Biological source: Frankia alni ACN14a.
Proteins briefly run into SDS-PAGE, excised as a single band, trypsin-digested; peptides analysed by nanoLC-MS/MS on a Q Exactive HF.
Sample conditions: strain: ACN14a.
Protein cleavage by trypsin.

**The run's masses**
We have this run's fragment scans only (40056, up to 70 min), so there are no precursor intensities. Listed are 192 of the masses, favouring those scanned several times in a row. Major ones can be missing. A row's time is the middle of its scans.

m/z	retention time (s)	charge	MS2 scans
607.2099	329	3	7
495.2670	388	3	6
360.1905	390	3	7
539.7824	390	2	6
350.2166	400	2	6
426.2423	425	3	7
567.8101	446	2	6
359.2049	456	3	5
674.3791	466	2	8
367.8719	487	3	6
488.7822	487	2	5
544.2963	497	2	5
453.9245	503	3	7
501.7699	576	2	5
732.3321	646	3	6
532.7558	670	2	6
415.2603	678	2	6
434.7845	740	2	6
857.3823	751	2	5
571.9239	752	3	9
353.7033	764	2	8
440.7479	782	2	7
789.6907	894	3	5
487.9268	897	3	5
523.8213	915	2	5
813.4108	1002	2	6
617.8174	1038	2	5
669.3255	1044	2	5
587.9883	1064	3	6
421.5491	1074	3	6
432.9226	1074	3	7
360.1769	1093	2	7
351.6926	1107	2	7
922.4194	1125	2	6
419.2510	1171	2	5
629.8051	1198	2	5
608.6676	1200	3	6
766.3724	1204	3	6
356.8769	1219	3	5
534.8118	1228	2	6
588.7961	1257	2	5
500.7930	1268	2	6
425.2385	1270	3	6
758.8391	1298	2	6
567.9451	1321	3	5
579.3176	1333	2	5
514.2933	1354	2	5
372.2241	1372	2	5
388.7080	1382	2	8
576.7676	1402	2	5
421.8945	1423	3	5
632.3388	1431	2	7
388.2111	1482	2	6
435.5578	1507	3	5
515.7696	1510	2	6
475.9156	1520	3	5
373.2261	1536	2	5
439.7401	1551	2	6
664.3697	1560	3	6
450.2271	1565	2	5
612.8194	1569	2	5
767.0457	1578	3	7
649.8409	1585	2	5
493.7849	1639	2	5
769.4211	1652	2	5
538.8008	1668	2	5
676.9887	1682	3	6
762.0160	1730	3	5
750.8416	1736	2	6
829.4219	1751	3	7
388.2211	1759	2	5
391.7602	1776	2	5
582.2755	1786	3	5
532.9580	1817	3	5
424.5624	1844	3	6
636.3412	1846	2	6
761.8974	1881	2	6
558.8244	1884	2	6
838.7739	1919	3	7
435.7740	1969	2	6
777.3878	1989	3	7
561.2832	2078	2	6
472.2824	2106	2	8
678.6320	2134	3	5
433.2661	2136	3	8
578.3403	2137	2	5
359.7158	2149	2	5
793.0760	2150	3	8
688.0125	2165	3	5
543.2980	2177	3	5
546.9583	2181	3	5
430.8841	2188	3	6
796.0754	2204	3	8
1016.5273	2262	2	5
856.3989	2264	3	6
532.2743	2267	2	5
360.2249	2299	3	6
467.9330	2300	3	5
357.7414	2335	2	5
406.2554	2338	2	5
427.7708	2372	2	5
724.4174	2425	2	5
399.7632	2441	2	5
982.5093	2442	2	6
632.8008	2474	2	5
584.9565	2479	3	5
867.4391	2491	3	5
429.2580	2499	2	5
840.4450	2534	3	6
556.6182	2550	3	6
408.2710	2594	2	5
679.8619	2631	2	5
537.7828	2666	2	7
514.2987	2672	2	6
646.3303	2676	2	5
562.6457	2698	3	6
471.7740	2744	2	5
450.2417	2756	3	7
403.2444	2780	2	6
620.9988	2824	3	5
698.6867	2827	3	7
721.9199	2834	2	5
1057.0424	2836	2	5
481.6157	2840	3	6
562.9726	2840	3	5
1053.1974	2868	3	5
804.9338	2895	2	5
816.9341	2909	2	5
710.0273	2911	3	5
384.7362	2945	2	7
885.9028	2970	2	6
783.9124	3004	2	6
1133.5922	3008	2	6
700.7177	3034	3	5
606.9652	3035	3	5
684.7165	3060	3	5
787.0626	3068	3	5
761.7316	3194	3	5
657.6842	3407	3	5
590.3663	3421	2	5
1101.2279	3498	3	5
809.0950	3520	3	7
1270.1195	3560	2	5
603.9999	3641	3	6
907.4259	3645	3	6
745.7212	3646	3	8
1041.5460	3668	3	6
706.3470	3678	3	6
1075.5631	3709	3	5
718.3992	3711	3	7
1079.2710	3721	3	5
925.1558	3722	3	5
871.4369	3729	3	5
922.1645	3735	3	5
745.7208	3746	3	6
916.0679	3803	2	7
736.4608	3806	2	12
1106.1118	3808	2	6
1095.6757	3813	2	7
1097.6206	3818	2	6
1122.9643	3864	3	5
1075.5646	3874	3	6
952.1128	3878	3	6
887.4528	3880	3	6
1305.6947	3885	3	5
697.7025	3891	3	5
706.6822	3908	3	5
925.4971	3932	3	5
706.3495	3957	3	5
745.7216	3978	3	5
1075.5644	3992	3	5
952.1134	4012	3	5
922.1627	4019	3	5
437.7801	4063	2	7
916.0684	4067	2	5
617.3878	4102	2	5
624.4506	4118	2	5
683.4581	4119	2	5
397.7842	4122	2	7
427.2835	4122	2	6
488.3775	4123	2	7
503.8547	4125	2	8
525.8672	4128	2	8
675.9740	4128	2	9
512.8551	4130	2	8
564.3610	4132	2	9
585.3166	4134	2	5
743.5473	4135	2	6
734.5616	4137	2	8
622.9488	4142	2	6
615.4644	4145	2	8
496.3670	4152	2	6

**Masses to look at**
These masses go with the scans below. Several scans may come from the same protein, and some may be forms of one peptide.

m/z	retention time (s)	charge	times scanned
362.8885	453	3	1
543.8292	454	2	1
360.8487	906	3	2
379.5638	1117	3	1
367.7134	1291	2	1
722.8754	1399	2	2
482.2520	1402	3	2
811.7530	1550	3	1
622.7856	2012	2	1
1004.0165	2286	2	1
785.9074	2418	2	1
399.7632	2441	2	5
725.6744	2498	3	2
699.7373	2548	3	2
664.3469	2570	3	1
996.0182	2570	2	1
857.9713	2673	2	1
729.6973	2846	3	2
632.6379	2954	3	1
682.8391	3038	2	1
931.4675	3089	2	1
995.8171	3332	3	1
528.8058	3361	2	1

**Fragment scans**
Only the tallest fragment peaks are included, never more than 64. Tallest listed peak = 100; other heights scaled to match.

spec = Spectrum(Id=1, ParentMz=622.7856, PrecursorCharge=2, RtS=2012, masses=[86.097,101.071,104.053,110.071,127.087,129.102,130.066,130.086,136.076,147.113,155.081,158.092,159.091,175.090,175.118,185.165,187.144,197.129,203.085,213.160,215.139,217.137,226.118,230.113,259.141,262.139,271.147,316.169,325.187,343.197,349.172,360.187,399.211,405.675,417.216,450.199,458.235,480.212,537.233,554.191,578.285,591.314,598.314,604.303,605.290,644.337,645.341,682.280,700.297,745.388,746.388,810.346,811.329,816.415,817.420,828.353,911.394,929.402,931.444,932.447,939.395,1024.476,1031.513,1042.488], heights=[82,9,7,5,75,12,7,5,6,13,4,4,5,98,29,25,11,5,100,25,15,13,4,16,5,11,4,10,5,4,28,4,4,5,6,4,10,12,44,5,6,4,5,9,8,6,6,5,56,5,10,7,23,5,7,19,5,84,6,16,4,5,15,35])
Assigned peaks: y1 +K at 147.113 | y2 +D at 262.139 | y3 +S at 349.172 | y4 +M at 480.212 | y5 +G at 537.233 | y6 +Y at 700.297 | y7 +Q at 828.353 | y8 +T at 929.402 | y9 +I at 1042.488 | b2 +AM at 203.085 | b3 +I at 316.169 | b4 +T at 417.216 | y1-H2O at 129.102 | y1-NH3 at 130.086 | y6-H2O at 682.280 | y7-H2O at 810.346 | y7-NH3 at 811.329 | y7-H2O²⁺ at 405.675 | y8-H2O at 911.394 | y9-H2O at 1024.476 | a2 at 175.090 | internal IT-CO at 187.144 | internal IT-H2O at 197.129 | internal IT at 215.139 | internal TQ at 230.113 | internal ITQ-H2O at 325.187 | internal ITQ at 343.197 | internal TQYG at 450.199 | L/I immonium at 86.097 | Q immonium at 101.071 | M immonium at 104.053 | Y immonium at 136.076
Shortlist:
1) AMITQYGMSDK [99%]
From: ATP-dependent zinc metalloprotease FtsH (ftsH, Q0RBH5)

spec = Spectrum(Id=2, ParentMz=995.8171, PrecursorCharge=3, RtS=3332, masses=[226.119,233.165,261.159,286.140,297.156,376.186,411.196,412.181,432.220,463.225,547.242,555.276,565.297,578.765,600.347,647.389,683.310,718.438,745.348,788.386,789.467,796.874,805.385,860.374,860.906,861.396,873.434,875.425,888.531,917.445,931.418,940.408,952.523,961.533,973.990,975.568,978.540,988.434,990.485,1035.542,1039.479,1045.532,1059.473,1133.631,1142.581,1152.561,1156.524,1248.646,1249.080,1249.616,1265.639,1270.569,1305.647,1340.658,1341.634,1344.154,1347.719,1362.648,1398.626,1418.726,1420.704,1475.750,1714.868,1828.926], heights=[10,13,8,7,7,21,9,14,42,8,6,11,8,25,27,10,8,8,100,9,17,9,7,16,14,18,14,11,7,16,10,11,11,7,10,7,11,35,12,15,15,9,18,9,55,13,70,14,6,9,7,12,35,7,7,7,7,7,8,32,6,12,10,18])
Assigned peaks: y5 at 565.297 | y8 +EMD at 940.408 | y9 +V at 1039.479 | y10 +L at 1152.561 | y11 +L at 1265.639 | b14²⁺ at 683.310 | b16²⁺ +LN at 796.874 | b17²⁺ +Q at 860.906 | b18²⁺ +L at 917.445 | b19²⁺ +L at 973.990
Shortlist:
1) GAGLGGGHDEREQTLNQLLVEMDGFDVK [90%]
From: ATP-dependent zinc metalloprotease FtsH (ftsH, Q0RBH5)
Apparently also in the isolation window: FLDLGFWRPATNPAGANPAGADPTDGAER, charge 3, m/z 995.48; its peaks: b2 at 261.159 | b3 at 376.186 | y4 at 432.220 | y7 at 745.348 | y8 at 860.374 | y9 at 931.418 | y10 at 988.434 | b8 at 1035.542 | y11 at 1059.473 | y12 at 1156.524 | y13 at 1270.569 | y15 at 1398.626 | b12 at 1418.726 | b16 at 1714.868

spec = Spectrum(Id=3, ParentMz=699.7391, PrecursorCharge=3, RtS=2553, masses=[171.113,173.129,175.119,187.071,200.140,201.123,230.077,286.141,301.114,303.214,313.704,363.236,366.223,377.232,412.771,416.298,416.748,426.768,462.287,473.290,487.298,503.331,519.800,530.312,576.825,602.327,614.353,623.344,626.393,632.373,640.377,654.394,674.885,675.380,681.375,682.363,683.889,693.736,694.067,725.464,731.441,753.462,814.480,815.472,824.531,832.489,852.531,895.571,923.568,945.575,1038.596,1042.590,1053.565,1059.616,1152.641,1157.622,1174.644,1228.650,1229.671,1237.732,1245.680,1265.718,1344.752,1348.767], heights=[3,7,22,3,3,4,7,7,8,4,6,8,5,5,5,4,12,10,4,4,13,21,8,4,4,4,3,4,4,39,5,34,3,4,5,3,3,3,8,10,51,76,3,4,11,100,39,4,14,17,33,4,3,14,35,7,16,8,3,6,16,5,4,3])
Assigned peaks: y1 +R at 175.119 | y2 +K at 303.214 | y3 +L at 416.298 | y4 +S at 503.331 | y5 +E at 632.373 | y6 +V at 731.441 | y6²⁺ at 366.223 | y7 +T at 832.489 | y7²⁺ at 416.748 | y8 +L at 945.575 | y8²⁺ at 473.290 | y9 +N at 1059.616 | y9²⁺ at 530.312 | y10 +D at 1174.644 | y11 +A at 1245.680 | y11²⁺ at 623.344 | y12 +V at 1344.752 | b6 at 654.394 | b7 +V at 753.462 | b7²⁺ at 377.232 | b8 +V at 852.531 | b8²⁺ at 426.768 | b9 +A at 923.568 | b9²⁺ at 462.287 | b10 +D at 1038.596 | b10²⁺ at 519.800 | b11 +N at 1152.641 | b11²⁺ at 576.825 | b12 +L at 1265.718 | b13²⁺ +T at 683.889 | y3-NH3²⁺ at 200.140 | y7-H2O at 814.480 | y9-NH3 at 1042.590 | y10-NH3 at 1157.622 | y11-NH3 at 1228.650 | b13-H2O at 1348.767 | b13-H2O²⁺ at 674.885 | b13-NH3²⁺ at 675.380 | a7 at 725.464 | a8 at 824.531 | a9 at 895.571 | a12 at 1237.732 | prec-H2O³⁺ at 693.736 | prec-NH3³⁺ at 694.067 | internal VA at 171.113 | internal TV-CO at 173.129 | internal AD at 187.071 | internal TV at 201.123 | internal DN at 230.077 | internal VAD at 286.141 | internal ADN at 301.114
Shortlist:
1) LIRDGVVVADNLTVESLKR [99%]
From: Translation initiation factor IF-2 (infB, Q0RDS4)

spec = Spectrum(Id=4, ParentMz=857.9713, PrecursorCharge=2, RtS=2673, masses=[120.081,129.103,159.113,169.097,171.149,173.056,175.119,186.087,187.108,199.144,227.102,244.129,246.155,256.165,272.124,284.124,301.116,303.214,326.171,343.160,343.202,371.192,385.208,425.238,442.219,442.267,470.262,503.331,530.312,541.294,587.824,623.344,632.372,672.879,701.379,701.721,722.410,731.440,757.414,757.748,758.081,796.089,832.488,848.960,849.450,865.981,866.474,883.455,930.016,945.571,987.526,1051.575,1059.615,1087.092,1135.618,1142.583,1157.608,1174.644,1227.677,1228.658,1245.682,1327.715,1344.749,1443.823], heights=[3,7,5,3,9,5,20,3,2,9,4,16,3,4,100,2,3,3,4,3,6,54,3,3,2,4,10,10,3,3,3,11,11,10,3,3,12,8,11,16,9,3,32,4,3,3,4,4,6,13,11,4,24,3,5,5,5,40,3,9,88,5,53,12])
Against scan 3, this peptide measures about 382.27 Da lighter. Recurring here: that scan's y7, y8, y9, y9²⁺, y10, y11, y11²⁺ and y12. Shifted by that mass: scan 3's b6 to 272.124 (b3 here), b7 to 371.192 (b4 here), b8 to 470.262 (b5 here), b9 to 541.294 (b6 here), b12 to 883.455 (b9 here).
Assigned peaks: y1 +R at 175.119 | y2 +K at 303.214 | y4 +SL at 503.331 | y5 +E at 632.372 | y6 +V at 731.440 | y7 +T at 832.488 | y8 +L at 945.571 | y9 +N at 1059.615 | y9²⁺ at 530.312 | y10 +D at 1174.644 | y10²⁺ at 587.824 | y11 +A at 1245.682 | y11²⁺ at 623.344 | y12 +V at 1344.749 | y12²⁺ at 672.879 | y13 +V at 1443.823 | y13²⁺ at 722.410 | b2 +DG at 173.056 | b3 +V at 272.124 | b4 +V at 371.192 | b5 +V at 470.262 | b6 +A at 541.294 | b9 +DNL at 883.455 | y10-NH3 at 1157.608 | y11-H2O at 1227.677 | y11-NH3 at 1228.658 | y12-NH3 at 1327.715 | a3 at 244.129 | a5 at 442.267 | prec-H2O²⁺ at 848.960 | prec-NH3²⁺ at 849.450 | internal VV-CO at 171.149 | internal VV at 199.144 | internal GVV at 256.165 | internal ADN at 301.116 | internal DNL at 343.160 | internal VVAD at 385.208
Shortlist:
1) DGVVVADNLTVESLKR [99%]
From: Translation initiation factor IF-2 (infB, Q0RDS4)

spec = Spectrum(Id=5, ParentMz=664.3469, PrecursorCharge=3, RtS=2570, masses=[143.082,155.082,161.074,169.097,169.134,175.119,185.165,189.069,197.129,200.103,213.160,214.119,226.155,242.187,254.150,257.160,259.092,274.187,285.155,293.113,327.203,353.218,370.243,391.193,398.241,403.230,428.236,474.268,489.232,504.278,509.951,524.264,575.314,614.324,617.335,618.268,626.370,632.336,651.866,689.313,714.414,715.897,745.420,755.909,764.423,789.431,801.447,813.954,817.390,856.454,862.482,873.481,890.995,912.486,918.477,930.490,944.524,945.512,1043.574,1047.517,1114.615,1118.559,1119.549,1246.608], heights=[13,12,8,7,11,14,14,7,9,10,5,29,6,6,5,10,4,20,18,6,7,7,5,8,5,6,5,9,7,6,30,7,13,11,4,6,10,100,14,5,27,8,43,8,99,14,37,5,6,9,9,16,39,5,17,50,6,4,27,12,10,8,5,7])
Assigned peaks: y1 +R at 175.119 | y2 +V at 274.187 | y3 +E at 403.230 | y4 +A at 474.268 | y5 +T at 575.314 | y6 +G at 632.336 | y7 +L at 745.420 | y8 +Q at 873.481 | y9 +A at 944.524 | b2 +GM at 189.069 | b6 at 626.370 | b7 +Y at 789.431 | b8 +E at 918.477 | b9 +E at 1047.517 | b9²⁺ at 524.264 | b10 +A at 1118.559 | b11 +Q at 1246.608 | y2-NH3 at 257.160 | y6-H2O at 614.324 | y8-NH3 at 856.454 | y8-H2O²⁺ at 428.236 | a2 at 161.074 | internal PVYE at 489.232 | internal PVYEEA at 689.313
Shortlist:
1) GMLKPVYEEAQLGTAEVR [99%]
From: Translation initiation factor IF-2 (infB, Q0RDS4)

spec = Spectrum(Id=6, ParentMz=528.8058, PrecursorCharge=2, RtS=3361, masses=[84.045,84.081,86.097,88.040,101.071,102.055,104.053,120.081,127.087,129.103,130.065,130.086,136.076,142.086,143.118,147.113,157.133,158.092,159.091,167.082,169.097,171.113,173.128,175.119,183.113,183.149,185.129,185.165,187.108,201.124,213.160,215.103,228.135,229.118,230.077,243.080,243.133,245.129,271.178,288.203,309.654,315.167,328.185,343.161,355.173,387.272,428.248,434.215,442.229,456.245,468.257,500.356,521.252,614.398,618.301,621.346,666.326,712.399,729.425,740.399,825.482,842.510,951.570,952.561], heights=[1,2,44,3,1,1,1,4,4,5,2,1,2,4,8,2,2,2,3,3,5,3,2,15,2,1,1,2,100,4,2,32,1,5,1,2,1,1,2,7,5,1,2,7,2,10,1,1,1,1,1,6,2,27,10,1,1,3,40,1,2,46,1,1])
Assigned peaks: y1 +R at 175.119 | y2 +L at 288.203 | y3 +V at 387.272 | y4 +L at 500.356 | y5 +N at 614.398 | y6 +D at 729.425 | y7 +L at 842.510 | b2 +DV at 215.103 | b3 +L at 328.185 | y1-NH3 at 158.092 | y2-NH3 at 271.178 | y6-NH3 at 712.399 | y7-NH3 at 825.482 | a1 at 88.040 | a2 at 187.108 | internal VL-CO at 185.165 | internal LD-CO at 201.124 | internal VL at 213.160 | internal NL at 228.135 | internal LD at 229.118 | internal DN at 230.077 | internal LDN at 343.161 | internal VLDN at 442.229 | internal LDNL at 456.245 | L/I immonium at 86.097
Shortlist:
1) DVLDNLVLR [99%]
From: ATP-dependent zinc metalloprotease FtsH (ftsH, Q0RBH5)

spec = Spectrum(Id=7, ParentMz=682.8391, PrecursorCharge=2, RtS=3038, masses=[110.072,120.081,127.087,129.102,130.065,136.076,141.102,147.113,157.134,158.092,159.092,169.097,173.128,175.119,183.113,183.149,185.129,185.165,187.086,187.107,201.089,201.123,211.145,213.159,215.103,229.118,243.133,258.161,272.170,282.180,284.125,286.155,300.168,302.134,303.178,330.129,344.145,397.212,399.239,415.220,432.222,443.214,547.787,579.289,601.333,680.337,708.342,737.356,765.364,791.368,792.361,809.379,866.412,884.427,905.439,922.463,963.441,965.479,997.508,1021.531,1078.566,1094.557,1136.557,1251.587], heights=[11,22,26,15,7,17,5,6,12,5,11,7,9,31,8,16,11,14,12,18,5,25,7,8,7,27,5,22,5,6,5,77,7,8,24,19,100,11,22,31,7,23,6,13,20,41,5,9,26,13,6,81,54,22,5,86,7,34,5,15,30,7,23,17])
Assigned peaks: y1 +R at 175.119 | y2 +Q at 303.178 | y3 +E at 432.222 | y4 +F at 579.289 | y5 +T at 680.337 | y6 +E at 809.379 | y7 +I at 922.463 | y8 +V at 1021.531 | y9 +D at 1136.557 | y10 +D at 1251.587 | b2 +ID at 229.118 | b3 +D at 344.145 | b4 +V at 443.214 | y1-NH3 at 158.092 | y2-NH3 at 286.155 | y6-H2O at 791.368 | y7-NH3 at 905.439 | a2 at 201.123 | a4 at 415.220 | internal VI-CO at 185.165 | internal DV-CO at 187.107 | internal VI at 213.159 | internal DV at 215.103 | internal IE at 243.133 | internal DDV at 330.129 | F immonium at 120.081
Shortlist:
1) IDDVIETFEQR [99%]
From: Translation initiation factor IF-2 (infB, Q0RDS4)
Apparently also in the isolation window: ALSPIFFNNAGSK, charge 2, m/z 683.36; its peaks: y1 at 147.113 | b2 at 185.129 | y7 at 737.356 | y8 at 884.427 | y9 at 997.508 | y10 at 1094.557

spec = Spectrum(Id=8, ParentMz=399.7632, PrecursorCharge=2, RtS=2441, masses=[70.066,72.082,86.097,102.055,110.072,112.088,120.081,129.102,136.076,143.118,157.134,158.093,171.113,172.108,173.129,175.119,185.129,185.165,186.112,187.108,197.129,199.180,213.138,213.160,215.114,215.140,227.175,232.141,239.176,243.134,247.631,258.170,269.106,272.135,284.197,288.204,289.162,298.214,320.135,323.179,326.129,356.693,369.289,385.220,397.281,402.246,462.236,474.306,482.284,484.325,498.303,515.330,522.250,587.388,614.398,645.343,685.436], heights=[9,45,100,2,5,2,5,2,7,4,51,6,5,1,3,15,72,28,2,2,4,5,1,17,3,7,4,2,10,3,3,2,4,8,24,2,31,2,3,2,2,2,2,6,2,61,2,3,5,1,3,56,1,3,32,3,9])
Assigned peaks: y1 +R at 175.119 | y2 +G at 232.141 | y3 +G at 289.162 | y4 +L at 402.246 | y5 +L at 515.330 | y5²⁺ at 258.170 | y6 +V at 614.398 | y7 +A at 685.436 | b2 +LA at 185.129 | b3 +V at 284.197 | b4 +L at 397.281 | y1-NH3 at 158.093 | y2-NH3 at 215.114 | y3-NH3 at 272.135 | y4-NH3 at 385.220 | y5-NH3 at 498.303 | a2 at 157.134 | a4 at 369.289 | internal AV-CO at 143.118 | internal AV at 171.113 | internal VL-CO at 185.165 | internal LL-CO at 199.180 | internal VL at 213.160 | internal LL at 227.175 | V immonium at 72.082 | L/I immonium at 86.097 | R-NH3 immonium at 112.088
Shortlist:
1) LAVLLGGR [99%]
From: ATP-dependent zinc metalloprotease FtsH (ftsH, Q0RBH5)

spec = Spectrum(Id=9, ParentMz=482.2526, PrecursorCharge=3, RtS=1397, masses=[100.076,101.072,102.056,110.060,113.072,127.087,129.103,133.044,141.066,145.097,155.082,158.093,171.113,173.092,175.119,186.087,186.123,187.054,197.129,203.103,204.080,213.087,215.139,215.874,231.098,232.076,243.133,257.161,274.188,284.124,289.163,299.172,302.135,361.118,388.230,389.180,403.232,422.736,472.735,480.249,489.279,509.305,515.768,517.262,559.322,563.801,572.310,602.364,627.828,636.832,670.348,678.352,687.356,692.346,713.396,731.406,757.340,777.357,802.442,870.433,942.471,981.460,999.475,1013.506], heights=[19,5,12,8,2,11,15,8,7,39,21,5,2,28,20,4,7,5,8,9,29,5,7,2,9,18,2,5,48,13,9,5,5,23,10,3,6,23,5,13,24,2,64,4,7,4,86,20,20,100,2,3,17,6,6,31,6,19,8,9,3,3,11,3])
Assigned peaks: y1 +R at 175.119 | y2 +V at 274.188 | y3 +E at 403.232 | y5 +GV at 559.322 | y7²⁺ +RE at 422.736 | y8²⁺ +D at 480.249 | y9²⁺ +A at 515.768 | y10²⁺ +L at 572.310 | y11²⁺ +E at 636.832 | y12²⁺ +T at 687.356 | b2 +AT at 173.092 | b3 +E at 302.135 | y1-NH3 at 158.093 | y2-NH3 at 257.161 | y6-H2O at 670.348 | y8-NH3 at 942.471 | y9-NH3 at 1013.506 | y10-NH3²⁺ at 563.801 | y11-H2O²⁺ at 627.828 | y12-H2O²⁺ at 678.352 | b2-H2O at 155.082 | b3-H2O at 284.124 | a2 at 145.097 | internal TE-CO at 203.103 | internal TE-H2O at 213.087 | internal EL-CO at 215.139 | internal TE at 231.098 | internal EL at 243.133 | E immonium at 102.056
Shortlist:
1) ATELADREGVEVR [99%]
From: Translation initiation factor IF-2 (infB, Q0RDS4)
Apparently also in the isolation window: C[Carbamidomethyl]AELTVGGR, charge 2, m/z 481.74; its peaks: b2 at 232.076 | y3 at 289.163 | b3 at 361.118 | y4 at 388.230 | y5 at 489.279 | y6 at 602.364 | y7 at 731.406 | y8 at 802.442

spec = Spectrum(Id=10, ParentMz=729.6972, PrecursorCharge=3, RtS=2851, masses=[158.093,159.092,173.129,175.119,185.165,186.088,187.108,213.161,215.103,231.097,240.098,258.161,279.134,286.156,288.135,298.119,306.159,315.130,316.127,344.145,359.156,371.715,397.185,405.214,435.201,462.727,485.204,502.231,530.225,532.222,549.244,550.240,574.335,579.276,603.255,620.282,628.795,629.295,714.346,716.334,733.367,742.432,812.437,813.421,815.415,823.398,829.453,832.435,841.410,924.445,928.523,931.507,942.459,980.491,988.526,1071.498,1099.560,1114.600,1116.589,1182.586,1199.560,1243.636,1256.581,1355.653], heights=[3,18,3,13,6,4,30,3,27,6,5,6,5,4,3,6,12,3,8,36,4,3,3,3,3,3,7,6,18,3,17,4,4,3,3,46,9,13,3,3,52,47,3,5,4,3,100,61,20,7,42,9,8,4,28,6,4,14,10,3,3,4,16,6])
Assigned peaks: y1 +R at 175.119 | y2 +M at 306.159 | y3 +E at 435.201 | y4 +N at 549.244 | y5 +A at 620.282 | y6 +L at 733.367 | y7 +V at 832.435 | y8 +V at 931.507 | y9 +G at 988.526 | y10 +Q at 1116.589 | b3 +KFE at 405.214 | b5 +SS at 579.276 | b7 +YV at 841.410 | b8 +T at 942.459 | b9 +E at 1071.498 | b10 +Q at 1199.560 | b11 +G at 1256.581 | b11²⁺ at 628.795 | b12 +V at 1355.653 | y1-NH3 at 158.093 | y4-NH3 at 532.222 | y5-NH3 at 603.255 | y6-NH3 at 716.334 | y7-NH3 at 815.415 | y10-NH3 at 1099.560 | b2-H2O at 258.161 | b7-H2O at 823.398 | b8-H2O at 924.445 | b8-H2O²⁺ at 462.727 | internal VL-CO at 185.165 | internal QG at 186.088 | internal VL at 213.161 | internal TE at 231.097 | internal EQG at 315.130 | internal TEQ at 359.156
Shortlist:
1) KFESSYVTEQGVVLANEMR [99%]
From: ATP-dependent zinc metalloprotease FtsH (ftsH, Q0RBH5)
Apparently also in the isolation window: DVEWVSPAGQTIR, charge 2, m/z 729.37; its peaks: b2 at 215.103 | b3 at 344.145 | b4 at 530.225 | y5 at 574.335 | b5 at 629.295 | y8 at 829.453 | y9 at 928.523 | y10 at 1114.600 | y11 at 1243.636

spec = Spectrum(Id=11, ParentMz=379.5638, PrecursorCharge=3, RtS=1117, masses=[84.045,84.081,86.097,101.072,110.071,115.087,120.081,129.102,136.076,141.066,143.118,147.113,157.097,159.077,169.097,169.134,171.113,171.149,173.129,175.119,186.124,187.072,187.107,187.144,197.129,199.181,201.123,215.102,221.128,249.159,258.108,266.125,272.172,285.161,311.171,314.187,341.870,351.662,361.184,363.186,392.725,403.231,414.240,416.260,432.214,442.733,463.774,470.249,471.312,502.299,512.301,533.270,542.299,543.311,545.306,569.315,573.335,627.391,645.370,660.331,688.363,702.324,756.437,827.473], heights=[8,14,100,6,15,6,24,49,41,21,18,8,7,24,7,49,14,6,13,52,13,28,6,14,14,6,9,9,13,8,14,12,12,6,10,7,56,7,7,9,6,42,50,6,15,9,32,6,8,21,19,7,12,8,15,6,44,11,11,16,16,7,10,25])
Assigned peaks: no ion series assigned
Shortlist: not identified

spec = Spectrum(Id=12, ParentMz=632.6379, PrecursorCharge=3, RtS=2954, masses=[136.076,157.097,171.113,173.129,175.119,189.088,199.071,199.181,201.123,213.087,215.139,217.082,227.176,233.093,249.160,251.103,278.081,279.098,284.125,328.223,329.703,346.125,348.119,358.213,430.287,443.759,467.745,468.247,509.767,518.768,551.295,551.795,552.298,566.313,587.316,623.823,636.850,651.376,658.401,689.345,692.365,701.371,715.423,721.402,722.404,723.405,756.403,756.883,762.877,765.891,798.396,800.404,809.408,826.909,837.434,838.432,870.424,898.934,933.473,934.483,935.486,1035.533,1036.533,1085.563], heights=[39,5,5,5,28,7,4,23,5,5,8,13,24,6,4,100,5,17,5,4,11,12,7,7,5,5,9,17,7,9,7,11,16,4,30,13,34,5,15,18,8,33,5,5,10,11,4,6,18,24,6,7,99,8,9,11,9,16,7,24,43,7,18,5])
Assigned peaks: y1 +R at 175.119 | y3 +VR at 430.287 | y5 +VE at 658.401 | y5²⁺ at 329.703 | y7²⁺ +ID at 443.759 | y9²⁺ +SE at 551.795 | y10²⁺ +A at 587.316 | y11²⁺ +V at 636.850 | y12²⁺ +E at 701.371 | y13²⁺ +E at 765.891 | y14²⁺ +S at 809.408 | b2 +DY at 279.098 | y6-NH3 at 756.403 | y9-NH3 at 1085.563 | y12-H2O²⁺ at 692.365 | y13-H2O²⁺ at 756.883 | y14-H2O²⁺ at 800.404 | b3-H2O at 348.119 | a2 at 251.103 | internal VA at 171.113 | internal SE-CO at 189.088 | internal SE-H2O at 199.071 | internal SE at 217.082 | internal SEE at 346.125 | Y immonium at 136.076
Shortlist:
1) DYSEEVASEIDVEVRR [99%]
From: ATP-dependent zinc metalloprotease FtsH (ftsH, Q0RBH5)

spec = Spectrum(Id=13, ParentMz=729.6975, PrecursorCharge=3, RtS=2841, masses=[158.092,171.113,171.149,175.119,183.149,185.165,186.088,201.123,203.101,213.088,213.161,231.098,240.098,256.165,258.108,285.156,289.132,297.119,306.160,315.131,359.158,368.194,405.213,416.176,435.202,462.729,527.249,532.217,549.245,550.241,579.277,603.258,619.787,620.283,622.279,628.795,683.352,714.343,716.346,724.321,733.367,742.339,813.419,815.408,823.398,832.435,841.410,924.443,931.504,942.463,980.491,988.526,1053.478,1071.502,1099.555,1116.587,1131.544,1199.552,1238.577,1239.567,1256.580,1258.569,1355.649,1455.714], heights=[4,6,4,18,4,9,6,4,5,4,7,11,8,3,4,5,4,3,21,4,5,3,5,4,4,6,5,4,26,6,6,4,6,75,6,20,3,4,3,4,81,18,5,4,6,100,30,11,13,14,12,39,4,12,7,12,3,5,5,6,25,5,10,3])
The same precursor as scan 10 and at about the same time. Shared peaks include scan 10's y3, y4, y5, y6, y7, y8, y9 and y10.
Assigned peaks: y1 +R at 175.119 | y2 +M at 306.160 | y3 +E at 435.202 | y4 +N at 549.245 | y5 +A at 620.283 | y6 +L at 733.367 | y7 +V at 832.435 | y8 +V at 931.504 | y9 +G at 988.526 | y10 +Q at 1116.587 | b3 +KFE at 405.213 | b5 +SS at 579.277 | b6 +Y at 742.339 | b7 +V at 841.410 | b8 +T at 942.463 | b9 +E at 1071.502 | b10 +Q at 1199.552 | b11 +G at 1256.580 | b11²⁺ at 628.795 | b12 +V at 1355.649 | y1-NH3 at 158.092 | y2-NH3 at 289.132 | y4-NH3 at 532.217 | y5-NH3 at 603.258 | y6-NH3 at 716.346 | y7-NH3 at 815.408 | y10-NH3 at 1099.555 | b7-H2O at 823.398 | b8-H2O at 924.443 | b8-H2O²⁺ at 462.729 | b9-H2O²⁺ at 527.249 | b11-H2O at 1238.577 | b11-H2O²⁺ at 619.787 | a6 at 714.343 | a7 at 813.419 | internal VL-CO at 185.165 | internal QG at 186.088 | internal VT at 201.123 | internal TE-CO at 203.101 | internal TE-H2O at 213.088 | internal VL at 213.161 | internal TE at 231.098 | internal EQ-H2O at 240.098 | internal GVV at 256.165 | internal EQ at 258.108 | internal QGV at 285.156 | internal EQG-H2O at 297.119 | internal EQG at 315.131 | internal TEQ at 359.158 | internal TEQG at 416.176
Shortlist:
1) KFESSYVTEQGVVLANEMR [99%]
From: ATP-dependent zinc metalloprotease FtsH (ftsH, Q0RBH5)

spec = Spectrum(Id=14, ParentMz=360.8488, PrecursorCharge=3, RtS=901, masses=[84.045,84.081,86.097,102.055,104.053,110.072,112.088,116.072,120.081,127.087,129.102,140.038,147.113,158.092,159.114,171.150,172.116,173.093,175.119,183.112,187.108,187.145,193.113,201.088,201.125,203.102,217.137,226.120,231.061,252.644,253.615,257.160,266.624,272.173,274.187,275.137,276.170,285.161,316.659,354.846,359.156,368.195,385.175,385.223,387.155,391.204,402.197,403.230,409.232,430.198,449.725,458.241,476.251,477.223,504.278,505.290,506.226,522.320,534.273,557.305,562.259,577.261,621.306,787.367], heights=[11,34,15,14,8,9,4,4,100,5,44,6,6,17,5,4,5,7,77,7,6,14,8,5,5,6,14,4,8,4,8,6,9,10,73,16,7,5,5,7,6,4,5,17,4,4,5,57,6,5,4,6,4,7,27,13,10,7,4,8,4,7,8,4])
Assigned peaks: y1 +R at 175.119 | y2 +V at 274.187 | y3 +E at 403.230 | y4 +T at 504.278 | y4²⁺ at 252.644 | b2 +FK at 276.170 | b4 +DD at 506.226 | b4²⁺ at 253.615 | b5 +A at 577.261 | y1-NH3 at 158.092 | y2-NH3 at 257.160 | y3-H2O at 385.223 | y3-H2O²⁺ at 193.113 | y5-H2O at 557.305 | y7-H2O at 787.367 | prec-H2O³⁺ at 354.846 | internal AT at 173.093 | internal DD at 231.061 | internal KDD at 359.156 | E-H2O immonium at 84.045 | K-NH3 immonium at 84.081 | E immonium at 102.055 | R-NH3 immonium at 112.088 | F immonium at 120.081
Shortlist:
1) FKDDATEVR [98%]
From: Translation initiation factor IF-2 (infB, Q0RDS4)

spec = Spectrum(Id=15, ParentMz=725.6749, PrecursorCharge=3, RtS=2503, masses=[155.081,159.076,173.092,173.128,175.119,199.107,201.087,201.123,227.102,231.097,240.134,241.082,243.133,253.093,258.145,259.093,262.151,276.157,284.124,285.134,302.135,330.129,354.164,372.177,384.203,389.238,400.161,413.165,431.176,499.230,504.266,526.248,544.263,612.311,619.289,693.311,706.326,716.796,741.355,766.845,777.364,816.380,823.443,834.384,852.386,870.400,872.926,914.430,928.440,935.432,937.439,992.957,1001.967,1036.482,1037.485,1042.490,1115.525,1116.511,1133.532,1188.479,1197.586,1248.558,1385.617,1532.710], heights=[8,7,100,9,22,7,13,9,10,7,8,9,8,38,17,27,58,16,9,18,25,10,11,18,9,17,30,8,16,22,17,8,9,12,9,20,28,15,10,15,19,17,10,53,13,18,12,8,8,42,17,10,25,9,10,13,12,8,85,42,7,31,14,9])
Assigned peaks: y2 +EK at 276.157 | y3 +I at 389.238 | y4 +D at 504.266 | y5 +D at 619.289 | y6 +S at 706.326 | y7 +A at 777.364 | y8 +G at 834.384 | y9 +T at 935.432 | y10 +T at 1036.482 | y11 +P at 1133.532 | y12 +D at 1248.558 | y13 +H at 1385.617 | y13²⁺ at 693.311 | y14²⁺ +F at 766.845 | y15²⁺ +V at 816.380 | y16²⁺ +L at 872.926 | y17²⁺ +E at 937.439 | y18²⁺ +E at 1001.967 | y19²⁺ +A at 1037.485 | b2 +TA at 173.092 | b3 +E at 302.135 | b4 +E at 431.176 | b5 +L at 544.263 | b9 at 1042.490 | y2-H2O at 258.145 | y11-H2O at 1115.525 | y11-NH3 at 1116.511 | y17-H2O²⁺ at 928.440 | y18-H2O²⁺ at 992.957 | b2-H2O at 155.081 | b3-H2O at 284.124 | b4-H2O at 413.165 | b5-H2O at 526.248 | internal TG at 159.076 | internal PT at 199.107 | internal AE at 201.087 | internal EE-CO at 231.097 | internal EE-H2O at 241.082 | internal EL at 243.133 | internal HD at 253.093 | internal EE at 259.093 | internal FH at 285.134 | internal AEE at 330.129 | internal EEL-H2O at 354.164 | internal EEL at 372.177 | internal VFH at 384.203 | internal FHD at 400.161 | internal VFHD at 499.230
Shortlist:
1) TAEELVFHDPTTGASDDIEK [99%]
From: ATP-dependent zinc metalloprotease FtsH (ftsH, Q0RBH5)

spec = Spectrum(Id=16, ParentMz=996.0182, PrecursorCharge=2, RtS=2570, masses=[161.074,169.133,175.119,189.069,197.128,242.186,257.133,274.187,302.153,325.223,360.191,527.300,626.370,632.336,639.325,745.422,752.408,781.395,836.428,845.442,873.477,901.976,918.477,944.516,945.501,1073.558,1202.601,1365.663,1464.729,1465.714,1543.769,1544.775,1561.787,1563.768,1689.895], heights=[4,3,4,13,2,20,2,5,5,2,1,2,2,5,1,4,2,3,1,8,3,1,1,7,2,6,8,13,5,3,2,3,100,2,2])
The same neutral mass as scan 5, at another charge and at about the same time. Shared peaks include that scan's b6, b8, y1, y2, y6, y7, y8 and y9.
Assigned peaks: y1 +R at 175.119 | y2 +V at 274.187 | y6 at 632.336 | y7 +L at 745.422 | y8 +Q at 873.477 | y9 +A at 944.516 | y10 +E at 1073.558 | y11 +E at 1202.601 | y12 +Y at 1365.663 | y13 +V at 1464.729 | y14 +P at 1561.787 | y14²⁺ at 781.395 | y15 +K at 1689.895 | y15²⁺ at 845.442 | b2 +GM at 189.069 | b3 +L at 302.153 | b5 +KP at 527.300 | b6 +V at 626.370 | b8 +YE at 918.477 | y14-H2O at 1543.769 | a2 at 161.074 | internal PV-CO at 169.133 | internal PV at 197.128 | internal LK at 242.186 | internal KPV at 325.223 | internal PVY at 360.191 | y14-H2O isotope at 1544.775
Shortlist:
1) GMLKPVYEEAQLGTAEVR [99%]
From: Translation initiation factor IF-2 (infB, Q0RDS4)

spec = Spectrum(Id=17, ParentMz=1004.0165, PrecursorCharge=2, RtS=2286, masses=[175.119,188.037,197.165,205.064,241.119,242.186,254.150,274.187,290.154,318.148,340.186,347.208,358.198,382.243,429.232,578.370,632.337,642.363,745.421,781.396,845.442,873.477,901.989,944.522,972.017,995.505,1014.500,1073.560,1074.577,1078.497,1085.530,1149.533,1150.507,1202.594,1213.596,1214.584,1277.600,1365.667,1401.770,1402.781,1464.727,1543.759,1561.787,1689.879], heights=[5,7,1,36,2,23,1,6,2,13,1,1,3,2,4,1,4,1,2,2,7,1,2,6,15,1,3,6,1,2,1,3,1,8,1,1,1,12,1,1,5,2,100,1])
Against scan 16, the neutral mass is about 16.00 Da heavier. The peaks in common include scan 16's y10, y11, y12, y13, y14, y14²⁺, y15 and y15²⁺. Shifted by that mass: scan 16's b2 to 205.064, b3 to 318.148, b6 to 642.363.
Assigned peaks: y1 +R at 175.119 | y2 +V at 274.187 | y6 at 632.337 | y7 +L at 745.421 | y8 +Q at 873.477 | y9 +A at 944.522 | y10 +E at 1073.560 | y11 +E at 1202.594 | y12 +Y at 1365.667 | y13 +V at 1464.727 | y14 +P at 1561.787 | y14²⁺ at 781.396 | y15 +K at 1689.879 | y15²⁺ at 845.442 | y16²⁺ +L at 901.989 | b2 +GM[Oxidation] at 205.064 | b3 +L at 318.148 | b6 +KPV at 642.363 | y14-H2O at 1543.759 | b3-CH4SO at 254.150 | b4-CH4SO at 382.243 | b6-CH4SO at 578.370 | a3 at 290.154 | prec-CH4SO²⁺ at 972.017 | prec-NH3²⁺ at 995.505 | internal LK at 242.186
Shortlist:
1) GM[Oxidation]LKPVYEEAQLGTAEVR [99%]
From: Translation initiation factor IF-2 (infB, Q0RDS4)

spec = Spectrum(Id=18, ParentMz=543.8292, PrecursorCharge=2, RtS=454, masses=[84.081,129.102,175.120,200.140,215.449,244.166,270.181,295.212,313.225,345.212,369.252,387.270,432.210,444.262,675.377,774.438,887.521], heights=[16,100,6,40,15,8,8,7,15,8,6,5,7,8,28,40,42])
Assigned peaks: y2 +PK at 244.166 | y3 +T at 345.212 | y7 at 774.438 | y8 +L at 887.521 | y8²⁺ at 444.262 | b2 +AK at 200.140 | b3 +L at 313.225 | y1-H2O at 129.102 | b3-H2O at 295.212 | internal SKDT at 432.210 | K-NH3 immonium at 84.081
Shortlist:
1) AKLVSKDTPK [99%]
From: ATP-dependent zinc metalloprotease FtsH (ftsH, Q0RBH5)

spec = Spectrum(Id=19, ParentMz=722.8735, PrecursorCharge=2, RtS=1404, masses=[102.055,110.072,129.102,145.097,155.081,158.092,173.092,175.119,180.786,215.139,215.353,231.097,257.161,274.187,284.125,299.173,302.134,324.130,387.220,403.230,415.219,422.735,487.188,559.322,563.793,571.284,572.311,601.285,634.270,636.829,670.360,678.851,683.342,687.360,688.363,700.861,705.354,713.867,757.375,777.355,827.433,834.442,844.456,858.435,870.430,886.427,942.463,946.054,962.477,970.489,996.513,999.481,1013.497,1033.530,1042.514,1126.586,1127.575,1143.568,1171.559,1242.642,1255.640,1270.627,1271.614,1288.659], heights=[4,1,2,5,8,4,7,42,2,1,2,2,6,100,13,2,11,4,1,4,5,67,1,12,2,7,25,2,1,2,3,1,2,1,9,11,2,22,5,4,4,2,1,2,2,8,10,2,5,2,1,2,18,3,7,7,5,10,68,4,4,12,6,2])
The same neutral mass as scan 9, at another charge and at about the same time. Shared peaks include scan 9's y1, y2, y3, y5, y7²⁺, y10²⁺, y11²⁺ and y12²⁺.
Assigned peaks: y1 +R at 175.119 | y2 +V at 274.187 | y3 +E at 403.230 | y5 +GV at 559.322 | y6 +E at 688.363 | y7 +R at 844.456 | y7²⁺ at 422.735 | y10²⁺ +LAD at 572.311 | y11²⁺ +E at 636.829 | y12²⁺ +T at 687.360 | b2 +AT at 173.092 | b3 +E at 302.134 | b4 +L at 415.219 | b6 +AD at 601.285 | b8 +RE at 886.427 | b10 +GV at 1042.514 | b11 +E at 1171.559 | b12 +V at 1270.627 | y1-NH3 at 158.092 | y2-NH3 at 257.161 | y7-NH3 at 827.433 | y8-NH3 at 942.463 | y9-NH3 at 1013.497 | y10-NH3 at 1126.586 | y10-NH3²⁺ at 563.793 | b2-H2O at 155.081 | b3-H2O at 284.125 | a2 at 145.097 | a8 at 858.435 | a11 at 1143.568 | prec-H2O²⁺ at 713.867 | internal TE at 231.097 | E immonium at 102.055
Shortlist:
1) ATELADREGVEVR [99%]
From: Translation initiation factor IF-2 (infB, Q0RDS4)

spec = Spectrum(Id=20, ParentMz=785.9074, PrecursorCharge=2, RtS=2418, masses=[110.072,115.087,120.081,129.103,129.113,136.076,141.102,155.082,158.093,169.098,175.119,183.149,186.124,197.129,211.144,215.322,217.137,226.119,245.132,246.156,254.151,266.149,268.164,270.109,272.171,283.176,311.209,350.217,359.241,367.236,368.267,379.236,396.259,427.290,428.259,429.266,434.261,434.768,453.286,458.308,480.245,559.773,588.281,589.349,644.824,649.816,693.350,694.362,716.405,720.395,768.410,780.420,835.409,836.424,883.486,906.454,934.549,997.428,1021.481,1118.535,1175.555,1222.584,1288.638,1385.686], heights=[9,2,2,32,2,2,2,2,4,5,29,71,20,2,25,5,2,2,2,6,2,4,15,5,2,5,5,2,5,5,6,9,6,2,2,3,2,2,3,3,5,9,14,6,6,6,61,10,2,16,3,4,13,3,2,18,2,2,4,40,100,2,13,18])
Assigned peaks: y1 +R at 175.119 | y2 +A at 246.156 | y3 +I at 359.241 | y4 +V at 458.308 | y5 +M at 589.349 | y6 +M at 720.395 | y7 +D at 835.409 | y8 +A at 906.454 | y9 +D at 1021.481 | y10 +P at 1118.535 | y10²⁺ at 559.773 | y11 +G at 1175.555 | y11²⁺ at 588.281 | y12 +I at 1288.638 | y12²⁺ at 644.824 | y13 +P at 1385.686 | y13²⁺ at 693.350 | b2 +GK at 186.124 | b3 +P at 283.176 | b4 +I at 396.259 | b5 +G at 453.286 | y1-NH3 at 158.093 | b2-NH3 at 169.098 | b3-NH3 at 266.149 | b4-NH3 at 379.236 | a4 at 368.267 | internal GP at 155.082 | internal PI-CO at 183.149 | internal PI at 211.144 | internal PIG at 268.164 | internal GPD at 270.109 | internal PIGPD at 480.245 | R immonium at 129.113
Shortlist:
1) GKPIGPDADMMVIAR [99%]
From: ATP-dependent zinc metalloprotease FtsH (ftsH, Q0RBH5)

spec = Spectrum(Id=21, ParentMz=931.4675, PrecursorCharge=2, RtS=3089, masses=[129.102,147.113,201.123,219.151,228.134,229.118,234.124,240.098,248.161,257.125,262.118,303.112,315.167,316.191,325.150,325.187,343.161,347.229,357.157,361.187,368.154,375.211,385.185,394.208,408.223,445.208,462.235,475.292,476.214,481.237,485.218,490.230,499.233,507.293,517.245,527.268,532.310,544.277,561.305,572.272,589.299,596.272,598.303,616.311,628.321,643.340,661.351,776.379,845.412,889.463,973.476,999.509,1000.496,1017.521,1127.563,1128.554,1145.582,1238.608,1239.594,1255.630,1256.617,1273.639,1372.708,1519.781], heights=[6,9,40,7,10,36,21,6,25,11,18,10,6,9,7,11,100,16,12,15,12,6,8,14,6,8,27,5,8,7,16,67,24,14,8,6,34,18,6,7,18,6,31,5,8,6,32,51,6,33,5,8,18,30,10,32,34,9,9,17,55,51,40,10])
Assigned peaks: y1 +K at 147.113 | y2 +T at 248.161 | y3 +V at 347.229 | y4 +Q at 475.292 | y5 +G at 532.310 | y6 +E at 661.351 | y7 +D at 776.379 | y8 +I at 889.463 | y9 +Q at 1017.521 | y10 +Q at 1145.582 | y11 +Q at 1273.639 | y12 +V at 1372.708 | y13 +F at 1519.781 | b2 +DL at 229.118 | b3 +N at 343.161 | b4 +F at 490.230 | b5 +V at 589.299 | b7 +QQ at 845.412 | b8 +Q at 973.476 | y1-H2O at 129.102 | y6-H2O at 643.340 | y9-H2O at 999.509 | y9-NH3 at 1000.496 | y10-H2O at 1127.563 | y10-NH3 at 1128.554 | y11-H2O at 1255.630 | y11-NH3 at 1256.617 | y11-H2O²⁺ at 628.321 | b3-H2O at 325.150 | b5-NH3 at 572.272 | a2 at 201.123 | a3 at 315.167 | a4 at 462.235 | a5 at 561.305 | internal LN at 228.134 | internal NF-CO at 234.124 | internal QQ at 257.125 | internal NF at 262.118 | internal NFV at 361.187 | internal QQQ at 385.185
Shortlist:
1) DLNFVQQQIDEGQVTK [99%]
From: ATP-dependent zinc metalloprotease FtsH (ftsH, Q0RBH5)

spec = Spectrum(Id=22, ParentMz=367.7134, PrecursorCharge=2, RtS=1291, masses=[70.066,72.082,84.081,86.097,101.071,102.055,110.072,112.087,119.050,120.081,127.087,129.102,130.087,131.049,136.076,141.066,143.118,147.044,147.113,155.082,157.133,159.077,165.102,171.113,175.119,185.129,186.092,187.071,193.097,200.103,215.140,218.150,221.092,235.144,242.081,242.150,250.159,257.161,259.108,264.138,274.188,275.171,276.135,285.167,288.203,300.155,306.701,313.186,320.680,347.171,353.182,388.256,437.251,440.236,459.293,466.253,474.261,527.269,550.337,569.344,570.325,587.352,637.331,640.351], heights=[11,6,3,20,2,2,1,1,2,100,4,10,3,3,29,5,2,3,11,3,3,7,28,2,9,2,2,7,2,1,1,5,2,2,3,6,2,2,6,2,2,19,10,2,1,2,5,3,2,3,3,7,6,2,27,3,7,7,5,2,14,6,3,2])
Assigned peaks: y1 +K at 147.113 | y2 +A at 218.150 | y3 +G at 275.171 | y4 +I at 388.256 | y5 +A at 459.293 | y6 +Q at 587.352 | b2 +FQ at 276.135 | b3 +A at 347.171 | y1-H2O at 129.102 | y1-NH3 at 130.087 | y3-H2O at 257.161 | y6-NH3 at 570.325 | b2-NH3 at 259.108 | internal IG-CO at 143.118 | internal AI-CO at 157.133 | internal IG at 171.113 | internal AI at 185.129 | internal QA at 200.103 | internal AIG at 242.150 | internal QAI at 313.186 | K-NH3 immonium at 84.081 | L/I immonium at 86.097 | Q immonium at 101.071 | F immonium at 120.081
Shortlist:
1) FQAIGAK [99%]
From: ATP-dependent zinc metalloprotease FtsH (ftsH, Q0RBH5)

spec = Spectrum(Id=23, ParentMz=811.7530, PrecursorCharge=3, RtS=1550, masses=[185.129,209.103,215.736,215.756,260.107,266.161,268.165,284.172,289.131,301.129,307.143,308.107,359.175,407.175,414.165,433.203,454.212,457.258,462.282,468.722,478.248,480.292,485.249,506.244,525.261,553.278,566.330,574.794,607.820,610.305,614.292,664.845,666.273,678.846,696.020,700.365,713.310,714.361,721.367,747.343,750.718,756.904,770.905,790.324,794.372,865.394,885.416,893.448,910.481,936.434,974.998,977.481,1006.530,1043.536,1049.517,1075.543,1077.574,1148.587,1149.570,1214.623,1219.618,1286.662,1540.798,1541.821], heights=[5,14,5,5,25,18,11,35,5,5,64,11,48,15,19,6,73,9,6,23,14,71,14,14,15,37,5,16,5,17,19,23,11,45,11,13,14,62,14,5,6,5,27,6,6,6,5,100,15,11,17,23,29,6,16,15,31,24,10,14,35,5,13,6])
Assigned peaks: y2 +HK at 284.172 | y4 +PV at 480.292 | y8 at 893.448 | y9 +L at 1006.530 | y10 +A at 1077.574 | y11 +H at 1214.623 | y11²⁺ at 607.820 | y18²⁺ at 910.481 | y19²⁺ +E at 974.998 | y20²⁺ +H at 1043.536 | y20³⁺ at 696.020 | b2 +IA at 185.129 | b4 +YH at 485.249 | b5 +E at 614.292 | b8 +GGH at 865.394 | b8²⁺ at 433.203 | b9 +A at 936.434 | b9²⁺ at 468.722 | b10 +L at 1049.517 | b10²⁺ at 525.261 | b11 +V at 1148.587 | b11²⁺ at 574.794 | b12 +A at 1219.618 | b12²⁺ at 610.305 | b13²⁺ +H at 678.846 | b14²⁺ +A at 714.361 | b15 +L at 1540.798 | b15²⁺ at 770.905 | b19²⁺ at 977.481 | b21²⁺ +PV at 1075.543 | y2-H2O at 266.161 | y4-H2O at 462.282 | a4 at 457.258 | internal HA at 209.103 | internal YH at 301.129 | internal PNSD at 414.165
Shortlist:
1) IAYHEGGHALVAHALPNSDPVHK [99%]
From: ATP-dependent zinc metalloprotease FtsH (ftsH, Q0RBH5)

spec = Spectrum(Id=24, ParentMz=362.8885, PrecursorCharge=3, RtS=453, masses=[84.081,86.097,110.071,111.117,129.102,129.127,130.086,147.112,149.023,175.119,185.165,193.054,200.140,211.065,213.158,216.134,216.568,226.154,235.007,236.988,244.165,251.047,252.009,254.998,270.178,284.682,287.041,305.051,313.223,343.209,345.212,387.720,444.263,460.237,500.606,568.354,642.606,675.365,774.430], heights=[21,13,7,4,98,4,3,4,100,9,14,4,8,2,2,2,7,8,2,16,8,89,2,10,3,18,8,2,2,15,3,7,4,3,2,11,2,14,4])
The same neutral mass as scan 18, at another charge and at about the same time. The peaks in common include scan 18's b2, b3, y2, y3, y7 and y8²⁺.
Assigned peaks: y1 +K at 147.112 | y2 +P at 244.165 | y3 +T at 345.212 | y4 +D at 460.237 | y6 +SK at 675.365 | y7 +V at 774.430 | y7²⁺ at 387.720 | y8²⁺ +L at 444.263 | b2 +AK at 200.140 | b3 +L at 313.223 | y1-H2O at 129.102 | y1-NH3 at 130.086 | y2-H2O at 226.154 | K-NH3 immonium at 84.081 | L/I immonium at 86.097
Shortlist:
1) AKLVSKDTPK [90%]
From: ATP-dependent zinc metalloprotease FtsH (ftsH, Q0RBH5)

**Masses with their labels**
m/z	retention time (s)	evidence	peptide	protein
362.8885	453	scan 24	AKLVSKDTPK	ftsH
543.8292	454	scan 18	AKLVSKDTPK	ftsH
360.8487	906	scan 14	FKDDATEVR	infB
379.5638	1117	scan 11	not assigned	-
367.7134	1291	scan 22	FQAIGAK	ftsH
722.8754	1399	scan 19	ATELADREGVEVR	infB
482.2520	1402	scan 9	ATELADREGVEVR	infB
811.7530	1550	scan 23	IAYHEGGHALVAHALPNSDPVHK	ftsH
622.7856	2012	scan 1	AMITQYGMSDK	ftsH
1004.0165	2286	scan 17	GM[Oxidation]LKPVYEEAQLGTAEVR	infB
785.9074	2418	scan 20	GKPIGPDADMMVIAR	ftsH
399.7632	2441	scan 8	LAVLLGGR	ftsH
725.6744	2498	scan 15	TAEELVFHDPTTGASDDIEK	ftsH
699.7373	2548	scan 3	LIRDGVVVADNLTVESLKR	infB
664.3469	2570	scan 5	GMLKPVYEEAQLGTAEVR	infB
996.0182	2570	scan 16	GMLKPVYEEAQLGTAEVR	infB
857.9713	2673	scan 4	DGVVVADNLTVESLKR	infB
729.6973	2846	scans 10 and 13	KFESSYVTEQGVVLANEMR	ftsH
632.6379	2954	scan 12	DYSEEVASEIDVEVRR	ftsH
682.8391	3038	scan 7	IDDVIETFEQR	infB
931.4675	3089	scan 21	DLNFVQQQIDEGQVTK	ftsH
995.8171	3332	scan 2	GAGLGGGHDEREQTLNQLLVEMDGFDVK	ftsH
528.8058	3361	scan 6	DVLDNLVLR	ftsH

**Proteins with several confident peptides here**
- Scans 1, 2, 6, 8, 10, 12, 13, 15, 18, 20, 21, 22, 23 and 24: 12 peptides of ATP-dependent zinc metalloprotease FtsH (ftsH, Q0RBH5). These scans cover residues 38-53, 72-90, 145-154, 183-189, 267-294, 343-357, 417-439, 472-499, 506-516, 540-555 and 573-581 of its 739 residues.
- Scans 3, 4, 5, 7, 9, 14, 16, 17 and 19: 6 peptides of Translation initiation factor IF-2 (infB, Q0RDS4). These scans cover residues 886-898, 916-933, 962-989 and 1006-1016 of its 1021 residues.